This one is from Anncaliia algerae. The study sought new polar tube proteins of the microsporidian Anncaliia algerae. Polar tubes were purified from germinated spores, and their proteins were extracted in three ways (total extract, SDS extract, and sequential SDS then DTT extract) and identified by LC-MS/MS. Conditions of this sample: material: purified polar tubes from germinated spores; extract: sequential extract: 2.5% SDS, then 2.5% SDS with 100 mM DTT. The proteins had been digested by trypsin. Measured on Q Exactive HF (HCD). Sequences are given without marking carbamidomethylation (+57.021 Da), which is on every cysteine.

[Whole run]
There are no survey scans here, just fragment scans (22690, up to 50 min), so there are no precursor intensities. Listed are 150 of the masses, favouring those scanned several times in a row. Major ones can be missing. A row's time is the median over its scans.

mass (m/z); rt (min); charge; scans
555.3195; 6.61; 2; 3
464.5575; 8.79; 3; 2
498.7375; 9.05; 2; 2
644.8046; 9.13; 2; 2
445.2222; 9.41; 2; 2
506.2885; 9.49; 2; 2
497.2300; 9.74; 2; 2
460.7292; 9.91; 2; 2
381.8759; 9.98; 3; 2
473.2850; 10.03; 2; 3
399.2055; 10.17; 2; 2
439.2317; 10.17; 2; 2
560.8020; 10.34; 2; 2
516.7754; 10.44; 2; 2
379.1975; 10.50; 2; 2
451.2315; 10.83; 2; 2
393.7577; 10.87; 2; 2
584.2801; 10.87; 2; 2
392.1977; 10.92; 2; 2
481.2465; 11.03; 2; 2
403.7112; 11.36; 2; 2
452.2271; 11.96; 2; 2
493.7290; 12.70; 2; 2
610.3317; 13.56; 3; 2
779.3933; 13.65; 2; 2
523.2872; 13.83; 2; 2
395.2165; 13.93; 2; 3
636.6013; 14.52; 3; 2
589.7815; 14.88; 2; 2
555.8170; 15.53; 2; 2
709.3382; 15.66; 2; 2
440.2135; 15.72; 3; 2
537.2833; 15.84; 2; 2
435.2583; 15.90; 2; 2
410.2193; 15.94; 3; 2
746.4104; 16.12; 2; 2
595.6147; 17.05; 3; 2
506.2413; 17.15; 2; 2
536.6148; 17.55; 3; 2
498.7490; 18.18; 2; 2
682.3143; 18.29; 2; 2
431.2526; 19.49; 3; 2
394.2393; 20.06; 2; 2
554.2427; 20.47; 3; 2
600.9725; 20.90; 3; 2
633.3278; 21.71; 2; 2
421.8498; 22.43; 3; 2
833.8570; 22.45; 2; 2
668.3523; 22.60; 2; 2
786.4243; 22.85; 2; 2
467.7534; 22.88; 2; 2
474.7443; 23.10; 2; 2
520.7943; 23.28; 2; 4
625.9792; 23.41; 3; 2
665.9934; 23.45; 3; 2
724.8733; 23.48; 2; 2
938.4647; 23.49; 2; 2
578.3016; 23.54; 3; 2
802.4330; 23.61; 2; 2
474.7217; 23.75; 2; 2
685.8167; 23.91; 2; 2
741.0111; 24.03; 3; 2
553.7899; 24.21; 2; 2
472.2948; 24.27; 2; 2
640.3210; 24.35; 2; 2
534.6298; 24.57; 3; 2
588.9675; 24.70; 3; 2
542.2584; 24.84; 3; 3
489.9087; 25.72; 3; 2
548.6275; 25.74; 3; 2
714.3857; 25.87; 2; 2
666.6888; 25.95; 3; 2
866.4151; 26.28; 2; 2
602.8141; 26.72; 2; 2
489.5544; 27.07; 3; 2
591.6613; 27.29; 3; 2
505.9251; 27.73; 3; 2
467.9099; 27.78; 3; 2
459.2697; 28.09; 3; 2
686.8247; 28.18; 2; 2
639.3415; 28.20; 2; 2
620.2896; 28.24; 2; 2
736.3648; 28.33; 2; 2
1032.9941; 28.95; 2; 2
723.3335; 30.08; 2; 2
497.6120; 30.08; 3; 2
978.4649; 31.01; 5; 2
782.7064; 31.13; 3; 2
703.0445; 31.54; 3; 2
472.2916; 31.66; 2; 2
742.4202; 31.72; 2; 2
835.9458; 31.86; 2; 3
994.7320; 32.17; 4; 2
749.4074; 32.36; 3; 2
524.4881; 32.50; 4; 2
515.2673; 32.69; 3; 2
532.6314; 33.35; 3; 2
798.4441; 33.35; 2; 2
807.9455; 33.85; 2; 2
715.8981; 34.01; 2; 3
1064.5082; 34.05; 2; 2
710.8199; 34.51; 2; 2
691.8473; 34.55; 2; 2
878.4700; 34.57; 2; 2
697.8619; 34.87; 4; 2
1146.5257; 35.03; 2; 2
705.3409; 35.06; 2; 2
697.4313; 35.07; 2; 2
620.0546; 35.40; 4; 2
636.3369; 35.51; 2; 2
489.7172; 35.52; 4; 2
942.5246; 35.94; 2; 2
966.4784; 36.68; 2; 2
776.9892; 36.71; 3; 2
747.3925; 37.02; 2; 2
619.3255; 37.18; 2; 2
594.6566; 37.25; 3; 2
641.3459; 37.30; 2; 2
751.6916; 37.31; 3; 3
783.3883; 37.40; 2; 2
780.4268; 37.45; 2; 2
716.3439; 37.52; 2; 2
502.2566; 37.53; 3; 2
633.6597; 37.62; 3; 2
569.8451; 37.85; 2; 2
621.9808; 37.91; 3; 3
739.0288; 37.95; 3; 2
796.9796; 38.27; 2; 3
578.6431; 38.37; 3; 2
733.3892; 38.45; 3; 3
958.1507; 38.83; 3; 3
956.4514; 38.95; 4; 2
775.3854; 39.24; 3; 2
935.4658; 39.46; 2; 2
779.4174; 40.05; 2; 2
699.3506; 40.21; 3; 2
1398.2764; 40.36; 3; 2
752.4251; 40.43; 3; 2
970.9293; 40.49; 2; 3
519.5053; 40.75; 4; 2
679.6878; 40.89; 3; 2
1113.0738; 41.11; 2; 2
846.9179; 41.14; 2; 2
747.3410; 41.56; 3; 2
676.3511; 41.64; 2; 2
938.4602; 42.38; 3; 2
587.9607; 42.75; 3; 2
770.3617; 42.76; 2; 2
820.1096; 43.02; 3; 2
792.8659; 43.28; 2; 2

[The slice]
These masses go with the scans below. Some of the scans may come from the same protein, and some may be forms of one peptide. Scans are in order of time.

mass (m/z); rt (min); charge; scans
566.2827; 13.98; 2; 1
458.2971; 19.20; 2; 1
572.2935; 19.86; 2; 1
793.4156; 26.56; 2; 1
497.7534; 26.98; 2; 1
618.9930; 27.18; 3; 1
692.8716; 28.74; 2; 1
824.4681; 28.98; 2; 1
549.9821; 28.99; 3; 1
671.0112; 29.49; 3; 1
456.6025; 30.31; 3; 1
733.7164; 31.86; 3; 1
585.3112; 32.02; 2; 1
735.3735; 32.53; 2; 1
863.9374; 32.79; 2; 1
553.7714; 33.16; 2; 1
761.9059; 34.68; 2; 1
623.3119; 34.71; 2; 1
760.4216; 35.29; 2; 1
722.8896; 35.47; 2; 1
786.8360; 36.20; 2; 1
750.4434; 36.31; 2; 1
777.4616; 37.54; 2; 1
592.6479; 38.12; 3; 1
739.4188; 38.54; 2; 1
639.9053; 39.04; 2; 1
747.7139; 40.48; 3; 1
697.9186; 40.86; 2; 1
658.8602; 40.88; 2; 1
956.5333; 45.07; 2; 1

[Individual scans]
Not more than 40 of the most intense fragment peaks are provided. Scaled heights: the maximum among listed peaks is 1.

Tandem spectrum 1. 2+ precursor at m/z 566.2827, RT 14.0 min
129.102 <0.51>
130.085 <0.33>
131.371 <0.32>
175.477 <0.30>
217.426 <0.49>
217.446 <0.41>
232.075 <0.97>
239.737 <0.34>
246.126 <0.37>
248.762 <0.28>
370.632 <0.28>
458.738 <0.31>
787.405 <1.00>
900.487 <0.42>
Candidate sequences:
1. ACINAENIAR: 0.60
2. something else: 0.40
Marked peaks: 232.075 is b2, 787.405 is y7, 900.487 is y8

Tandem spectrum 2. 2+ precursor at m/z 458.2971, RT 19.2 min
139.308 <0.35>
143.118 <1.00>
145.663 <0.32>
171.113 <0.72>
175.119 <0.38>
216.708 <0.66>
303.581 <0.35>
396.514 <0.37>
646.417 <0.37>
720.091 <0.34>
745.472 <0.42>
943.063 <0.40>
Candidate sequences:
1. AVVTTALIK: 0.90
Marked peaks: 143.118 is a2, 171.113 is b2, 646.417 is y6, 745.472 is y7

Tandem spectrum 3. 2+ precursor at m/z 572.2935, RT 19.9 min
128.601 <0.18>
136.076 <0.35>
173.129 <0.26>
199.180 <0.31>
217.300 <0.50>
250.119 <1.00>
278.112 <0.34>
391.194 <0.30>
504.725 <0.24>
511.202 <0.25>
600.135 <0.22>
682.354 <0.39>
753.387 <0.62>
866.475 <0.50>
Candidate sequences:
1. NYLATVGSYR: 0.90
Marked peaks: 136.076 is immonium Y, 250.119 is a2, 278.112 is b2, 391.194 is b3, 682.354 is y6, 753.387 is y7, 866.475 is y8

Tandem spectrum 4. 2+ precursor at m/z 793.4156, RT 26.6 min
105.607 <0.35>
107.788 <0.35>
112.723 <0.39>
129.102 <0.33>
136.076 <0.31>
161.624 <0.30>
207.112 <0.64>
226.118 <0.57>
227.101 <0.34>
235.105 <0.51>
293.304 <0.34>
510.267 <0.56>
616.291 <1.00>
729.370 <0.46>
Candidate sequences:
1. SFIPQNAVIPEENK: 0.60
2. something else: 0.40
Marked peaks: 129.102 is y1-H2O, 207.112 is a2, 226.118 is PQ internal, 227.101 is PE internal, 235.105 is b2, 510.267 is PQNAV internal, 616.291 is y5, 729.370 is y6

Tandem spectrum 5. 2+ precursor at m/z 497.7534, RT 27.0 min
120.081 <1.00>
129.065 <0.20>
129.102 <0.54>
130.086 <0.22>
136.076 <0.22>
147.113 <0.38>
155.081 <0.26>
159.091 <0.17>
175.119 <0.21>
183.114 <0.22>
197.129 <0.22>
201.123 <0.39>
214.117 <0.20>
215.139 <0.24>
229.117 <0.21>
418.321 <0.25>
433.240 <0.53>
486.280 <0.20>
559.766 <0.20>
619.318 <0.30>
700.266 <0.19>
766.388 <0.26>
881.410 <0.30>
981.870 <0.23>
Candidate sequences:
1. IDFWGSAAK: 0.99
Marked peaks: 120.081 is immonium F, 129.102 is y1-H2O, 130.086 is y1-NH3, 147.113 is y1, 159.091 is immonium W, 201.123 is a2, 229.117 is b2, 433.240 is y5, 619.318 is y6, 766.388 is y7, 881.410 is y8

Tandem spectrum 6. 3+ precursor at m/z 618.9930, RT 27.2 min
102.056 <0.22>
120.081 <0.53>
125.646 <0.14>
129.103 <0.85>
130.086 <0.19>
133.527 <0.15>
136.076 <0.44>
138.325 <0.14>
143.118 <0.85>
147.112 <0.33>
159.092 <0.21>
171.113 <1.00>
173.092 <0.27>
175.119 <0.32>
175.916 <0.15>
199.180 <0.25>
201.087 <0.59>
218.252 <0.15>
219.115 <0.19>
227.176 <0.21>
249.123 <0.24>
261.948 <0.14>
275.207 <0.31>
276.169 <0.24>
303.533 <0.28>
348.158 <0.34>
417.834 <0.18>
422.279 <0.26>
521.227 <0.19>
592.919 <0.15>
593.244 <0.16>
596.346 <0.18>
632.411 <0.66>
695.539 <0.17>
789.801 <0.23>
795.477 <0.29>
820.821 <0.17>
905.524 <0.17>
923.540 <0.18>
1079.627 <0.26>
Candidate sequences:
1. VAEFAEEGVQYPIFKK: 0.99
Marked peaks: 102.056 is immonium E, 120.081 is immonium F, 129.103 is y1-H2O, 130.086 is y1-NH3, 136.076 is immonium Y, 143.118 is a2, 147.112 is y1, 171.113 is b2, 173.092 is AE-CO internal, 201.087 is AE internal, 275.207 is y2, 276.169 is FK internal, 348.158 is AEF internal, 422.279 is y3, 632.411 is y5, 795.477 is y6, 923.540 is y7, 1079.627 is y9

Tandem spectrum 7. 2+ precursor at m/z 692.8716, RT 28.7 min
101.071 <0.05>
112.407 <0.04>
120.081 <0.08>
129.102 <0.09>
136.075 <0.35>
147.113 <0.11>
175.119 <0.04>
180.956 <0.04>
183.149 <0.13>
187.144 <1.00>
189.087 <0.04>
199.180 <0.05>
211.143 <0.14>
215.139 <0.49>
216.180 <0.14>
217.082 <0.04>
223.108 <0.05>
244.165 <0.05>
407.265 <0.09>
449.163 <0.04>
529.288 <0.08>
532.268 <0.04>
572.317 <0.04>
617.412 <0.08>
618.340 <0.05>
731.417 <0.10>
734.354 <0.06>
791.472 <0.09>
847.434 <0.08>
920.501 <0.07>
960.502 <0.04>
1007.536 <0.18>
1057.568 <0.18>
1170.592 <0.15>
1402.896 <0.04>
Candidate sequences:
1. TLYSESSPIFLK: 0.99
Marked peaks: 120.081 is immonium F, 129.102 is y1-H2O, 136.075 is immonium Y, 147.113 is y1, 183.149 is PI-CO internal, 187.144 is a2, 189.087 is SE-CO internal, 211.143 is PI internal, 215.139 is b2, 217.082 is SE internal, 407.265 is y3, 617.412 is y5, 791.472 is y7, 920.501 is y8, 1007.536 is y9, 1170.592 is y10

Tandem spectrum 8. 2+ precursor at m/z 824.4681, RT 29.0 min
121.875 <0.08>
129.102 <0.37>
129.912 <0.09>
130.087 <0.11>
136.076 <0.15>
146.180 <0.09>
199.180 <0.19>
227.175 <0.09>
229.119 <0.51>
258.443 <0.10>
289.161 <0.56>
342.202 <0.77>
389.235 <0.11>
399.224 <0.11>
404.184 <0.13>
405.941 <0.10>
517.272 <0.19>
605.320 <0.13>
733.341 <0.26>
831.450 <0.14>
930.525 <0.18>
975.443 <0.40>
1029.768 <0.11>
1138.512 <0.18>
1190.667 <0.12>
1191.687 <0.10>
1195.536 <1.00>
Candidate sequences:
1. KSEIFIVSINQLEK: 0.90
Marked peaks: 129.102 is y1-H2O, 130.087 is y1-NH3, 389.235 is y3, 605.320 is b5, 831.450 is y7, 930.525 is y8, 1190.667 is y10

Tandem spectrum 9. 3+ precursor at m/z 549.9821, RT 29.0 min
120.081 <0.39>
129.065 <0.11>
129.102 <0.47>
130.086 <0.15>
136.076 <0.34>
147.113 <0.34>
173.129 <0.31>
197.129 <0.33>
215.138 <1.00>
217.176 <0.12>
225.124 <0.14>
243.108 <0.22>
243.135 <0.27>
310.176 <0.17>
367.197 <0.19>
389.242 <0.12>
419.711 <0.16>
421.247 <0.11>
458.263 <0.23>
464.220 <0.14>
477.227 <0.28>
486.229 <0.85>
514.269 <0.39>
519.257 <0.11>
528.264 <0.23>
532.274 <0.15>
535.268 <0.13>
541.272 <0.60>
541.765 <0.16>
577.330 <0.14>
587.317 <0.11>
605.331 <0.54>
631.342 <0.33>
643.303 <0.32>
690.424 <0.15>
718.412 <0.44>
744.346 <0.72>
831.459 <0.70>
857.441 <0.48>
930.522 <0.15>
Same neutral mass as scan 8, in a different charge state and at about the same time. The peaks in common include that scan's b5, y3, y7 and y8.
Candidate sequences:
1. KSEIFIVSINQLEK: 0.99
Marked peaks: 120.081 is immonium F, 129.102 is y1-H2O, 130.086 is y1-NH3, 147.113 is y1, 389.242 is y3, 458.263 is b4, 587.317 is b5-H2O, 605.331 is b5, 631.342 is y5, 690.424 is a6, 718.412 is b6, 831.459 is y7, 930.522 is y8

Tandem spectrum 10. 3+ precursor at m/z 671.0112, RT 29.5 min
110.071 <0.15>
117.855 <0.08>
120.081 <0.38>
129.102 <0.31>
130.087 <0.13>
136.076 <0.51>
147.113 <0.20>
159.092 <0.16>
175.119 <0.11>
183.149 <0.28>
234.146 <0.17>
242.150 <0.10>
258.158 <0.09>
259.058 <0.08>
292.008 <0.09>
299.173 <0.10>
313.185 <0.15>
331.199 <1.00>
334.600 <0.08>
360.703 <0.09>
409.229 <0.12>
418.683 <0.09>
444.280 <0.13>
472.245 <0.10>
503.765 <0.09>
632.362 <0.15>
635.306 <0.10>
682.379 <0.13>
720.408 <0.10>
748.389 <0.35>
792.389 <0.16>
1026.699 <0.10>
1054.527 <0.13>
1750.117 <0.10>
Candidate sequences:
1. IKDDIYPINFCSTIPSK: 0.98
Marked peaks: 120.081 is immonium F, 129.102 is y1-H2O, 130.087 is y1-NH3, 136.076 is immonium Y, 147.113 is y1, 234.146 is y2, 313.185 is y3-H2O, 331.199 is y3, 444.280 is y4, 472.245 is b4, 632.362 is y6, 748.389 is b6, 792.389 is y7

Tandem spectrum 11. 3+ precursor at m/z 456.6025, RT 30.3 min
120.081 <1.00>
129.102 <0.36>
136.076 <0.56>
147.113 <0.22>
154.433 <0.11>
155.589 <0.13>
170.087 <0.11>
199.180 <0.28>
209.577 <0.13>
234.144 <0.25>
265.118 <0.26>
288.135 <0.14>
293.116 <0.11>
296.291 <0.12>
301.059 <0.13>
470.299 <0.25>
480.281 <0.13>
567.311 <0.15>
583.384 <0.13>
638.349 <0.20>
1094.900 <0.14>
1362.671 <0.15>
Candidate sequences:
1. KVEIIFASFVSK: 0.99
Marked peaks: 120.081 is immonium F, 129.102 is y1-H2O, 147.113 is y1, 234.144 is y2, 470.299 is b4, 480.281 is y4, 567.311 is y5, 583.384 is b5, 638.349 is y6

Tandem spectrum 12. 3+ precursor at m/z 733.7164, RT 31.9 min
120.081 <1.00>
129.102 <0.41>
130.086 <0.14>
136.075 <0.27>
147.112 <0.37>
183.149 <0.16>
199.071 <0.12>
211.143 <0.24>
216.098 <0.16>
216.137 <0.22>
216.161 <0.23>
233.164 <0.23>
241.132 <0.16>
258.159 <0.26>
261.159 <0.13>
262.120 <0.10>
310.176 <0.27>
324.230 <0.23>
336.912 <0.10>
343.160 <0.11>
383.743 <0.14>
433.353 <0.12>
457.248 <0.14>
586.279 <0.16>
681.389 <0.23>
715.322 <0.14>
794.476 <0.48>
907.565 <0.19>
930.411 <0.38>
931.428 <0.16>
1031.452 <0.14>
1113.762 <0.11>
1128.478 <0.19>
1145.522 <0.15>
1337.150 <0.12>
Candidate sequences:
1. INDKPLILFNTSQEEFYK: 0.99
Marked peaks: 120.081 is immonium F, 129.102 is y1-H2O, 130.086 is y1-NH3, 136.075 is immonium Y, 147.112 is y1, 183.149 is PL-CO internal, 211.143 is PL internal, 216.098 is NT internal, 233.164 is LF-CO internal, 261.159 is LF internal, 310.176 is y2, 343.160 is b3, 457.248 is y3, 586.279 is y4, 681.389 is b6, 715.322 is y5, 794.476 is b7, 907.565 is b8, 930.411 is y7, 1031.452 is y8, 1128.478 is y9-NH3, 1145.522 is y9

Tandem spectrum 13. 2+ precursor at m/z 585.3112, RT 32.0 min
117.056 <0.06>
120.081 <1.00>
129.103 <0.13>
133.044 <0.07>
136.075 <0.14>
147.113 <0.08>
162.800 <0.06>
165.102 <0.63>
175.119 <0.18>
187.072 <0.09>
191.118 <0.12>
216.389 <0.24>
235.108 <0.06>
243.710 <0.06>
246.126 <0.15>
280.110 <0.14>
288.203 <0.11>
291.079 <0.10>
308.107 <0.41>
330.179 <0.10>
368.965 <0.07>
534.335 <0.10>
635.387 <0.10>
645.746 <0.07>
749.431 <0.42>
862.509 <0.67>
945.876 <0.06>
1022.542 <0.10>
Candidate sequences:
1. FCLNTFVIR: 0.99
Marked peaks: 120.081 is immonium F, 133.044 is immonium C(cam), 175.119 is y1, 280.110 is a2, 288.203 is y2, 308.107 is b2, 534.335 is y4, 635.387 is y5, 749.431 is y6, 862.509 is y7, 1022.542 is y8

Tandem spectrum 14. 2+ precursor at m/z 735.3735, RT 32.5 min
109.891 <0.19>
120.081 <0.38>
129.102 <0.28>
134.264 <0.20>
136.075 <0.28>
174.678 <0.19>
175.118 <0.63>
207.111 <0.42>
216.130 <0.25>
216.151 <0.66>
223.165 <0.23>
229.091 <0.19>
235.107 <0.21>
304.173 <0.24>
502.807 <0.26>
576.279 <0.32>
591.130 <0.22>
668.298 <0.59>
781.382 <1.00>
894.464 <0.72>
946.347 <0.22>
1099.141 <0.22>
Candidate sequences:
1. SFNNLIISGSFDR: 0.90
Marked peaks: 120.081 is immonium F, 175.118 is y1, 207.111 is a2, 229.091 is NN internal, 235.107 is b2, 576.279 is b5, 668.298 is y6, 781.382 is y7, 894.464 is y8

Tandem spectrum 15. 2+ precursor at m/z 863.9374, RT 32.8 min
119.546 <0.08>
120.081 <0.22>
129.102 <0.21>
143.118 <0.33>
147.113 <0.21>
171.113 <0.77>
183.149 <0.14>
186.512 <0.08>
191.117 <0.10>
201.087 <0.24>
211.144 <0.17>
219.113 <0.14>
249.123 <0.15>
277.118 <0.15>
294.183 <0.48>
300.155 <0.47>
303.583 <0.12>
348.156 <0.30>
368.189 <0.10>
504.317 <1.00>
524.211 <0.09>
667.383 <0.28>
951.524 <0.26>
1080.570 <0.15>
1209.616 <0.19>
Relative to scan 6, this peptide measures about 128.10 Da lighter. Recurring here: that scan's b2 and y1. Shifted by that mass: that scan's y3 to 294.183 (y2 here), y5 to 504.317 (y4 here), y6 to 667.383 (y5 here), y9 to 951.524 (y8 here).
Candidate sequences:
1. VAEFAEEGVQYPIFK: 0.99
Marked peaks: 120.081 is immonium F, 129.102 is y1-H2O, 143.118 is a2, 147.113 is y1, 171.113 is b2, 183.149 is PI-CO internal, 191.117 is FA-CO internal, 201.087 is AE internal, 211.144 is PI internal, 219.113 is FA internal, 249.123 is EF-CO internal, 277.118 is EF internal, 294.183 is y2, 300.155 is b3, 348.156 is AEF internal, 504.317 is y4, 667.383 is y5, 951.524 is y8, 1080.570 is y9, 1209.616 is y10

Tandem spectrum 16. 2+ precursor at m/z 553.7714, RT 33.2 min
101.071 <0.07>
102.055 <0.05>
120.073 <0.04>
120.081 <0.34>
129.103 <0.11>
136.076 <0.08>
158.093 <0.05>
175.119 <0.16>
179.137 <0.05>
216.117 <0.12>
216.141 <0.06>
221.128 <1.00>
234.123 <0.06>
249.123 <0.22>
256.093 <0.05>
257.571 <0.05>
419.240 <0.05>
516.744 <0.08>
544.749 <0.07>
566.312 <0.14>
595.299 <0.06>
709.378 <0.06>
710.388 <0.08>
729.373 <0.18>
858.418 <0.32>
Candidate sequences:
1. TFEYFLMR: 0.99
Marked peaks: 102.055 is immonium E, 120.081 is immonium F, 136.076 is immonium Y, 158.093 is y1-NH3, 175.119 is y1, 221.128 is a2, 249.123 is b2, 419.240 is y3, 566.312 is y4, 729.373 is y5, 858.418 is y6

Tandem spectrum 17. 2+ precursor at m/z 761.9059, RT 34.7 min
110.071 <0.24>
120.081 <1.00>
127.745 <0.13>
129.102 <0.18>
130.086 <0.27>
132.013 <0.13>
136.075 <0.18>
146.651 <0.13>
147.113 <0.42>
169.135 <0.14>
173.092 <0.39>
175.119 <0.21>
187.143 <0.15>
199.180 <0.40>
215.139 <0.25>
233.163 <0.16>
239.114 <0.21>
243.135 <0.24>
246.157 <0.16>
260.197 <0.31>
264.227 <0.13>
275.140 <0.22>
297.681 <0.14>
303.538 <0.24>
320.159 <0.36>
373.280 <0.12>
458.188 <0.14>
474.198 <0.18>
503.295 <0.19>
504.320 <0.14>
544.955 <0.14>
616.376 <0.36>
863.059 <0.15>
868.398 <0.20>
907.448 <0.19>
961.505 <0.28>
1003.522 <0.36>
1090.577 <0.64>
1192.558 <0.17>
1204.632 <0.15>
Candidate sequences:
1. TAFLSCNILSGIAR: 0.99
Marked peaks: 120.081 is immonium F, 173.092 is b2, 175.119 is y1, 246.157 is y2, 320.159 is b3, 503.295 is y5, 616.376 is y6, 907.448 is b8, 1003.522 is y9, 1090.577 is y10

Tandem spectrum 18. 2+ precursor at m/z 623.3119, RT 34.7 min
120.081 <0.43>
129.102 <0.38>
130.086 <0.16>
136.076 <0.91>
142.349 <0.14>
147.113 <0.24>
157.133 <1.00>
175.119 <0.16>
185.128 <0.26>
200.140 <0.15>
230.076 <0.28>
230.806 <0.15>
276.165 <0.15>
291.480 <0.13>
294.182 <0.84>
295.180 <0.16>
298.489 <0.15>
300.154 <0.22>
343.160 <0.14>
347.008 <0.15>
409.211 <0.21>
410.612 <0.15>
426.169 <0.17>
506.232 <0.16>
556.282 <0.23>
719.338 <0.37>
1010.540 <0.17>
Candidate sequences:
1. ALDNIYFDFK: 0.99
Marked peaks: 120.081 is immonium F, 129.102 is y1-H2O, 130.086 is y1-NH3, 136.076 is immonium Y, 147.113 is y1, 157.133 is a2, 185.128 is b2, 230.076 is DN internal, 294.182 is y2, 300.154 is b3, 343.160 is LDN internal, 409.211 is y3, 426.169 is YFD internal, 556.282 is y4, 719.338 is y5

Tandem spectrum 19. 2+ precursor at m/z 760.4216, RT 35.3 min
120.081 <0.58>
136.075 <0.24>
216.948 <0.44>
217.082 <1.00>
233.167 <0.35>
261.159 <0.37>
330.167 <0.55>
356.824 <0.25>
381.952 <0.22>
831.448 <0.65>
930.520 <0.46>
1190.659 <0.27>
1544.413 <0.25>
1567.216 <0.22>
Compared with scan 8, this peptide measures about 128.09 Da lighter. Recurring here: scan 8's y7, y8 and y10.
Candidate sequences:
1. SEIFIVSINQLEK: 0.90
Marked peaks: 120.081 is immonium F, 217.082 is b2, 261.159 is IF internal, 330.167 is b3, 831.448 is y7, 930.520 is y8, 1190.659 is y10

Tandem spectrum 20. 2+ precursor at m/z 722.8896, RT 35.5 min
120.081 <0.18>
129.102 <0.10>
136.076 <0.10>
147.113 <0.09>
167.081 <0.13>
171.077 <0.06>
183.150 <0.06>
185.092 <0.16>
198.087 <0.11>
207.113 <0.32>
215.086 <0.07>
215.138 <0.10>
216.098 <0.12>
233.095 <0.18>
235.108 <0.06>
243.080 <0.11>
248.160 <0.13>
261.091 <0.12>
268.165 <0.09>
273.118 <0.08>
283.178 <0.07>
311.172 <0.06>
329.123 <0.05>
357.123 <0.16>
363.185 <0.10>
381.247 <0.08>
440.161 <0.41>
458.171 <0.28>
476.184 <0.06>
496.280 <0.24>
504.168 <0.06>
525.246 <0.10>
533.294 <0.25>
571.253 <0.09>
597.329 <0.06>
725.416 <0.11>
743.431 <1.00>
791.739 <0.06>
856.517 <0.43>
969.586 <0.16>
Candidate sequences:
1. EMNTIIPIGLDTK: 0.99
Marked peaks: 129.102 is y1-H2O, 147.113 is y1, 198.087 is NT-H2O internal, 215.138 is TI internal, 216.098 is NT internal, 233.095 is a2, 243.080 is b2-H2O, 248.160 is y2, 261.091 is b2, 268.165 is PIG internal, 357.123 is b3-H2O, 363.185 is y3, 381.247 is IPIG internal, 458.171 is b4-H2O, 476.184 is b4, 496.280 is PIGLD internal, 533.294 is y5, 571.253 is b5-H2O, 597.329 is PIGLDT internal, 725.416 is y7-H2O, 743.431 is y7, 856.517 is y8, 969.586 is y9

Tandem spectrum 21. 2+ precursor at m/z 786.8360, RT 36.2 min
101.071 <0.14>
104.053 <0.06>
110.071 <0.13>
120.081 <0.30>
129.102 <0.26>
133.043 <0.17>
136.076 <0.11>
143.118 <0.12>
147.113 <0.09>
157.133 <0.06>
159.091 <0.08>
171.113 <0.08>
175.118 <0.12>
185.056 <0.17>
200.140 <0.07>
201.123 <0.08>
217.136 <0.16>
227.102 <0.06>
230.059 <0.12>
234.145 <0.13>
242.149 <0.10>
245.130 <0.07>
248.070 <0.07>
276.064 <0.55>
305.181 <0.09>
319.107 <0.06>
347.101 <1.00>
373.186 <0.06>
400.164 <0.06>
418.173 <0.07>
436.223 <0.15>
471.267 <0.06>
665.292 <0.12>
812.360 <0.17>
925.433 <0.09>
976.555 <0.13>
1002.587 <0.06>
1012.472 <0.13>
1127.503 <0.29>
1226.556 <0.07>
Candidate sequences:
1. CDAVDSLFNDMASK: 0.99
Marked peaks: 104.053 is immonium M, 120.081 is immonium F, 129.102 is y1-H2O, 133.043 is a1, 143.118 is AV-CO internal, 147.113 is y1, 171.113 is AV internal, 201.123 is SL internal, 234.145 is y2, 248.070 is a2, 276.064 is b2, 305.181 is y3, 319.107 is a3, 347.101 is b3, 436.223 is y4, 665.292 is y6, 812.360 is y7, 1012.472 is y9, 1127.503 is y10

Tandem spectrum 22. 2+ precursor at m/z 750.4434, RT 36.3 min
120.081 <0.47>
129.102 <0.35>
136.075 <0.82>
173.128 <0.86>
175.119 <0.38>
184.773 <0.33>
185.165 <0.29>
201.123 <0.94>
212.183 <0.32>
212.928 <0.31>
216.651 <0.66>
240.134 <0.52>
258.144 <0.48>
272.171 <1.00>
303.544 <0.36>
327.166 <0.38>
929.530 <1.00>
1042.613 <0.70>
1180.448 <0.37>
Candidate sequences:
1. SIGSILSGTSILVPR: 0.90
Marked peaks: 173.128 is a2, 175.119 is y1, 201.123 is b2, 240.134 is b3-H2O, 258.144 is b3, 272.171 is y2, 327.166 is b4-H2O, 929.530 is y9

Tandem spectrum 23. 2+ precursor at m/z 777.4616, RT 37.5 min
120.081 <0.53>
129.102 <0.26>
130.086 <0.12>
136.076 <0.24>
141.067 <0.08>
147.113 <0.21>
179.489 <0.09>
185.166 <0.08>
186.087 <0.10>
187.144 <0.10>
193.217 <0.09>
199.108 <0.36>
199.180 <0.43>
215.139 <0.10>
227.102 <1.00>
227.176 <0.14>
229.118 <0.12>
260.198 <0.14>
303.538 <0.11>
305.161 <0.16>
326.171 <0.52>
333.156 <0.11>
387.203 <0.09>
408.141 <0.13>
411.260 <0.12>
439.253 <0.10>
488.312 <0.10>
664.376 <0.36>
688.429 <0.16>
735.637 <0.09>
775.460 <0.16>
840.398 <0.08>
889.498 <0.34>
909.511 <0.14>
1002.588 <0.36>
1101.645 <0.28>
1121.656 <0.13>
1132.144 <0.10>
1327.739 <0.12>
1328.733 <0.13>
Candidate sequences:
1. LLPEVINSSLEVIK: 0.99
Marked peaks: 129.102 is y1-H2O, 130.086 is y1-NH3, 147.113 is y1, 199.180 is a2, 227.176 is b2, 260.198 is y2, 326.171 is PEV internal, 439.253 is LPEV internal, 488.312 is y4, 664.376 is y12++, 688.429 is y6, 775.460 is y7, 889.498 is y8, 1002.588 is y9, 1101.645 is y10, 1327.739 is y12, 1328.733 is y12 M+1

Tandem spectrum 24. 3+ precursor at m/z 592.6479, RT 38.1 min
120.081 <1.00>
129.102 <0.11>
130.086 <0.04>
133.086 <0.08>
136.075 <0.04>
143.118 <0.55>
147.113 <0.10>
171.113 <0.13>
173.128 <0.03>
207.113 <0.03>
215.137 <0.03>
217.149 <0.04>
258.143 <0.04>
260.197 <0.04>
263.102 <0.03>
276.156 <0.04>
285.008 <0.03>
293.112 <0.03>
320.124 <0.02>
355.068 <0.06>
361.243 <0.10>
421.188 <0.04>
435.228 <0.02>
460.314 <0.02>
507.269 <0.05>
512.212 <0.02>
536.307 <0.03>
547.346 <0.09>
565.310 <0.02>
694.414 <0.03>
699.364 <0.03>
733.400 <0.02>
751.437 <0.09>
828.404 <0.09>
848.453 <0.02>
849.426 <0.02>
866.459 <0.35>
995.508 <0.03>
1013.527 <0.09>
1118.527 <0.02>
Candidate sequences:
1. KTEIFNTIEYFLEK isolated at M+1: 0.90
Marked peaks: 120.081 is immonium F, 129.102 is y1-H2O, 130.086 is y1-NH3, 136.075 is immonium Y, 147.113 is y1, 258.143 is y2-H2O, 276.156 is y2, 536.307 is y4, 699.364 is y5, 733.400 is b6, 828.404 is y6

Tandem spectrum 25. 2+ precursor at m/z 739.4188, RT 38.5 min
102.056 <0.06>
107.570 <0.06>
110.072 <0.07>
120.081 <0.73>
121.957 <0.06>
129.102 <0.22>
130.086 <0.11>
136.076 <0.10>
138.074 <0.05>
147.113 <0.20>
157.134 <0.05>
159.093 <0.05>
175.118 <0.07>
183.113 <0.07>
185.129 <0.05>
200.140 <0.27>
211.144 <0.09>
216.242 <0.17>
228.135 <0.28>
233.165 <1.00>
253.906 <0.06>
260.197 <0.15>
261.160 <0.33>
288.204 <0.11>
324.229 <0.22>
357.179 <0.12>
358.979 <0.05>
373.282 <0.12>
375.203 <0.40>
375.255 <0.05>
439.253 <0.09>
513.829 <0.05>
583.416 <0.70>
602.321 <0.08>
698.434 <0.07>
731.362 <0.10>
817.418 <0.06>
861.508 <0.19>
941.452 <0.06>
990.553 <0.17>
Candidate sequences:
1. FINLEYDPLLIK: 0.99
Marked peaks: 102.056 is immonium E, 120.081 is immonium F, 129.102 is y1-H2O, 130.086 is y1-NH3, 136.076 is immonium Y, 147.113 is y1, 200.140 is IN-CO internal, 211.144 is PL internal, 228.135 is IN internal, 233.165 is a2, 260.197 is y2, 261.160 is b2, 324.229 is PLL internal, 357.179 is NLE internal, 373.282 is y3, 375.203 is b3, 439.253 is DPLL internal, 583.416 is y5, 861.508 is y7, 990.553 is y8

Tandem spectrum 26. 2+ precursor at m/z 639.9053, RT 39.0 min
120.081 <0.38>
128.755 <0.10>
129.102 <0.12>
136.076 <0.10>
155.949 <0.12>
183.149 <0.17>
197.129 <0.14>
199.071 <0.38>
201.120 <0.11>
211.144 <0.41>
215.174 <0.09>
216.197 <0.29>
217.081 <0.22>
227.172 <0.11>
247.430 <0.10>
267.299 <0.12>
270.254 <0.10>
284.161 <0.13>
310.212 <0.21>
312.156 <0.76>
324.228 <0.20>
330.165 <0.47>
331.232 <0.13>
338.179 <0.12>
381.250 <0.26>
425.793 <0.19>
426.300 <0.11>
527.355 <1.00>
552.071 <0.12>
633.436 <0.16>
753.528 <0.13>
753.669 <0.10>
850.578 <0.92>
Candidate sequences:
1. ESIVPLIPVLAK: 0.99
Marked peaks: 129.102 is y1-H2O, 183.149 is PL-CO internal, 197.129 is VP internal, 199.071 is b2-H2O, 201.120 is y2-NH3, 211.144 is PL internal, 217.081 is b2, 310.212 is IVP internal, 312.156 is b3-H2O, 324.228 is PLI internal, 330.165 is b3, 331.232 is y3, 381.250 is PVLA internal, 425.793 is y8++, 527.355 is y5, 633.436 is PLIPVL internal, 753.528 is y7, 850.578 is y8

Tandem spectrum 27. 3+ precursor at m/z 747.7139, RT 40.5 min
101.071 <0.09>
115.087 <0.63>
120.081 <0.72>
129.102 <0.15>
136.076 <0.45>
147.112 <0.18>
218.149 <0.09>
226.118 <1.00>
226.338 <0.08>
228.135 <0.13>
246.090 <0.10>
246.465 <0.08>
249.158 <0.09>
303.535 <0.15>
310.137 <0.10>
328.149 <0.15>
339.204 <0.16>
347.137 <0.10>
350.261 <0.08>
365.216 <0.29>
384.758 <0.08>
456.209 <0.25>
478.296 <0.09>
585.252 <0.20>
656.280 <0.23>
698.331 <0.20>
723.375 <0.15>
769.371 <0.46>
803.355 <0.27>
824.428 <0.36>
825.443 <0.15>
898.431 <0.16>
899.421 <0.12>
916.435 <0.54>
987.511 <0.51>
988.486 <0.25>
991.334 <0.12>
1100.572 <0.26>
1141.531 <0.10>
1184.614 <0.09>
Candidate sequences:
1. IPTEQEAFPQIYTMNIFAK: 0.99
Marked peaks: 101.071 is immonium Q, 120.081 is immonium F, 129.102 is y1-H2O, 136.076 is immonium Y, 147.112 is y1, 218.149 is y2, 226.118 is PQ internal, 246.090 is MN internal, 310.137 is PTE-H2O internal, 328.149 is PTE internal, 347.137 is TMN internal, 365.216 is y3, 456.209 is PTEQ internal, 478.296 is y4, 585.252 is PTEQE internal, 656.280 is PTEQEA internal, 698.331 is b6, 723.375 is y6, 769.371 is b7, 824.428 is y7, 898.431 is b8-H2O, 899.421 is b8-NH3, 916.435 is b8, 1100.572 is y9, 1141.531 is b10

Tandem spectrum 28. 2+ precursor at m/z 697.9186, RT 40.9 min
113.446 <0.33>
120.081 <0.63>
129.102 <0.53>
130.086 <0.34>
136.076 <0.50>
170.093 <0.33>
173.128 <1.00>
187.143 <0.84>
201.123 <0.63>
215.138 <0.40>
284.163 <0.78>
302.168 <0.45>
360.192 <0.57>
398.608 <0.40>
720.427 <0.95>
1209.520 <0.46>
Candidate sequences:
1. SLTIFLPYVLTK: 0.90
Marked peaks: 120.081 is immonium F, 129.102 is y1-H2O, 130.086 is y1-NH3, 136.076 is immonium Y, 173.128 is a2, 187.143 is LT-CO internal, 201.123 is b2, 215.138 is LT internal, 284.163 is b3-H2O, 302.168 is b3, 360.192 is PYV internal, 720.427 is y6

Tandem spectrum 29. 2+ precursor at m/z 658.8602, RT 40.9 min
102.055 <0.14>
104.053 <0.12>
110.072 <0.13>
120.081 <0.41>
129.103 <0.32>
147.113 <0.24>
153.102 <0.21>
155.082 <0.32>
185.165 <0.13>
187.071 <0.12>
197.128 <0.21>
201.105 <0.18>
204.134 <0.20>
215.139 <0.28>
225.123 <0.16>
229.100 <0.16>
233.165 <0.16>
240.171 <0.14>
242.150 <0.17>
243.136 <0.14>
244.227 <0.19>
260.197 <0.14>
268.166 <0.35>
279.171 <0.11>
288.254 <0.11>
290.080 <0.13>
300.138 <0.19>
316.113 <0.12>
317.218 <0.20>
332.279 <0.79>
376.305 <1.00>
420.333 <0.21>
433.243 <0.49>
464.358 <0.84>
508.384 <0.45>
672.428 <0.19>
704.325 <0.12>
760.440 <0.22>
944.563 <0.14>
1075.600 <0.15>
Candidate sequences:
1. ELECILEIIGK: 0.99
Marked peaks: 102.055 is a1, 129.103 is y1-H2O, 147.113 is y1, 204.134 is y2, 215.139 is a2, 225.123 is b2-H2O, 243.136 is b2, 317.218 is y3, 672.428 is y6

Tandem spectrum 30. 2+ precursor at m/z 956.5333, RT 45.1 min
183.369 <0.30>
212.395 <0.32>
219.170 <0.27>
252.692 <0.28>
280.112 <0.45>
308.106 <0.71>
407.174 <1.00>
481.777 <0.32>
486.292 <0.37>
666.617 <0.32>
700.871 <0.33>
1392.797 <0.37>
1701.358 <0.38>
Candidate sequences:
1. CFVIPLNNLLEIPLEK: 0.90
Marked peaks: 280.112 is a2, 308.106 is b2, 407.174 is b3, 486.292 is y4, 1392.797 is y12

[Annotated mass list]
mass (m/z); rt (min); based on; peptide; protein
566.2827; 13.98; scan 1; ACINAENIAR (uncertain); Pyruvate kinase (A0A059F3D0), if the peptide is right
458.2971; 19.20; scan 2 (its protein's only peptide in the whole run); AVVTTALIK; Uncharacterized protein (A0A059F4B7) (rests on one peptide)
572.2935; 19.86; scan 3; NYLATVGSYR; Histone deacetylase interacting domain-containing protein (A0A059F2W9)
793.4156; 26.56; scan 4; SFIPQNAVIPEENK (uncertain); Histone deacetylase interacting domain-containing protein (A0A059F2W9), if the peptide is right
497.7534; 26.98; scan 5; IDFWGSAAK; Uncharacterized protein (A0A059F1E5)
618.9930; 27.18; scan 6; VAEFAEEGVQYPIFKK; 60S ribosomal protein L20 (A0A059F0B7)
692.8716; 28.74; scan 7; TLYSESSPIFLK; Histone deacetylase interacting domain-containing protein (A0A059F2W9)
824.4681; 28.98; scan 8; KSEIFIVSINQLEK; 60S ribosomal protein L20 (A0A059F0B7)
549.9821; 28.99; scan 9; KSEIFIVSINQLEK; 60S ribosomal protein L20 (A0A059F0B7)
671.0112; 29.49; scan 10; IKDDIYPINFCSTIPSK; Uncharacterized protein (A0A059F3B1)
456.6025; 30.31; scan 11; KVEIIFASFVSK; Pyruvate kinase (A0A059F3D0)
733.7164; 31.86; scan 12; INDKPLILFNTSQEEFYK; Uncharacterized protein (A0A059F1E5)
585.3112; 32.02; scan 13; FCLNTFVIR; Histone deacetylase interacting domain-containing protein (A0A059F2W9)
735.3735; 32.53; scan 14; SFNNLIISGSFDR; Uncharacterized protein (A0A059F3B1)
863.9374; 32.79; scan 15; VAEFAEEGVQYPIFK; 60S ribosomal protein L20 (A0A059F0B7)
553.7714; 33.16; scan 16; TFEYFLMR; Uncharacterized protein (A0A059F1E5)
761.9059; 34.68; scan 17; TAFLSCNILSGIAR; Importin N-terminal domain-containing protein (A0A059EWL8)
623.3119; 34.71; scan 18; ALDNIYFDFK; Histone deacetylase interacting domain-containing protein (A0A059F2W9)
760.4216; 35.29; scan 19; SEIFIVSINQLEK; 60S ribosomal protein L20 (A0A059F0B7)
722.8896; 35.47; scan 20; EMNTIIPIGLDTK; Pyruvate kinase (A0A059F3D0)
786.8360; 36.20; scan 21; CDAVDSLFNDMASK; 60S ribosomal protein L20 (A0A059F0B7)
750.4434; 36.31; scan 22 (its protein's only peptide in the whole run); SIGSILSGTSILVPR; V-ATPase proteolipid subunit C-like domain-containing protein (A0A059EWZ0) (rests on one peptide)
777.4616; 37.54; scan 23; LLPEVINSSLEVIK; Importin N-terminal domain-containing protein (A0A059EWL8)
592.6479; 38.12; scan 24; KTEIFNTIEYFLEK isolated at M+1; Histone deacetylase interacting domain-containing protein (A0A059F2W9)
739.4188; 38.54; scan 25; FINLEYDPLLIK; Histone deacetylase interacting domain-containing protein (A0A059F2W9)
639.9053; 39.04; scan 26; ESIVPLIPVLAK; Importin N-terminal domain-containing protein (A0A059EWL8)
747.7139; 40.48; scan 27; IPTEQEAFPQIYTMNIFAK; 60S ribosomal protein L20 (A0A059F0B7)
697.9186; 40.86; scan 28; SLTIFLPYVLTK; Importin N-terminal domain-containing protein (A0A059EWL8)
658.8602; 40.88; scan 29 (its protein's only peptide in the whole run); ELECILEIIGK; Uncharacterized protein (A0A059F3S9) (rests on one peptide)
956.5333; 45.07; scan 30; CFVIPLNNLLEIPLEK; Pyruvate kinase (A0A059F3D0)

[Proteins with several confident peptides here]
- Scans 3, 7, 13, 18, 24 and 25: 6 peptides of Histone deacetylase interacting domain-containing protein (H312_01200, A0A059F2W9). These scans cover residues 42-53, 250-259, 409-418, 535-548, 712-723 and 748-756 of its 775 residues. Scan 4 may belong here too.
- Scans 5, 12 and 16: 3 peptides of Uncharacterized protein (H312_01590, A0A059F1E5). These scans cover residues 167-175 and 330-355 of its 541 residues.
- Scans 6, 8, 9, 15, 19, 21 and 27: 6 peptides of 60S ribosomal protein L20 (H312_02000, A0A059F0B7). These scans cover residues 23-41, 111-124, 129-142 and 150-165 of its 182 residues.
- Scans 10 and 14: 2 peptides of Uncharacterized protein (H312_01062, A0A059F3B1). These scans cover residues 105-117 and 219-235 of its 309 residues.
- Scans 11, 20 and 30: 3 peptides of Pyruvate kinase (H312_00888, A0A059F3D0). These scans cover residues 57-69, 102-117 and 181-192 of its 424 residues. Scan 1 may belong here too.
- Scans 17, 23, 26 and 28: 4 peptides of Importin N-terminal domain-containing protein (H312_03491, A0A059EWL8). These scans cover residues 111-124, 307-318, 391-402 and 433-446 of its 829 residues.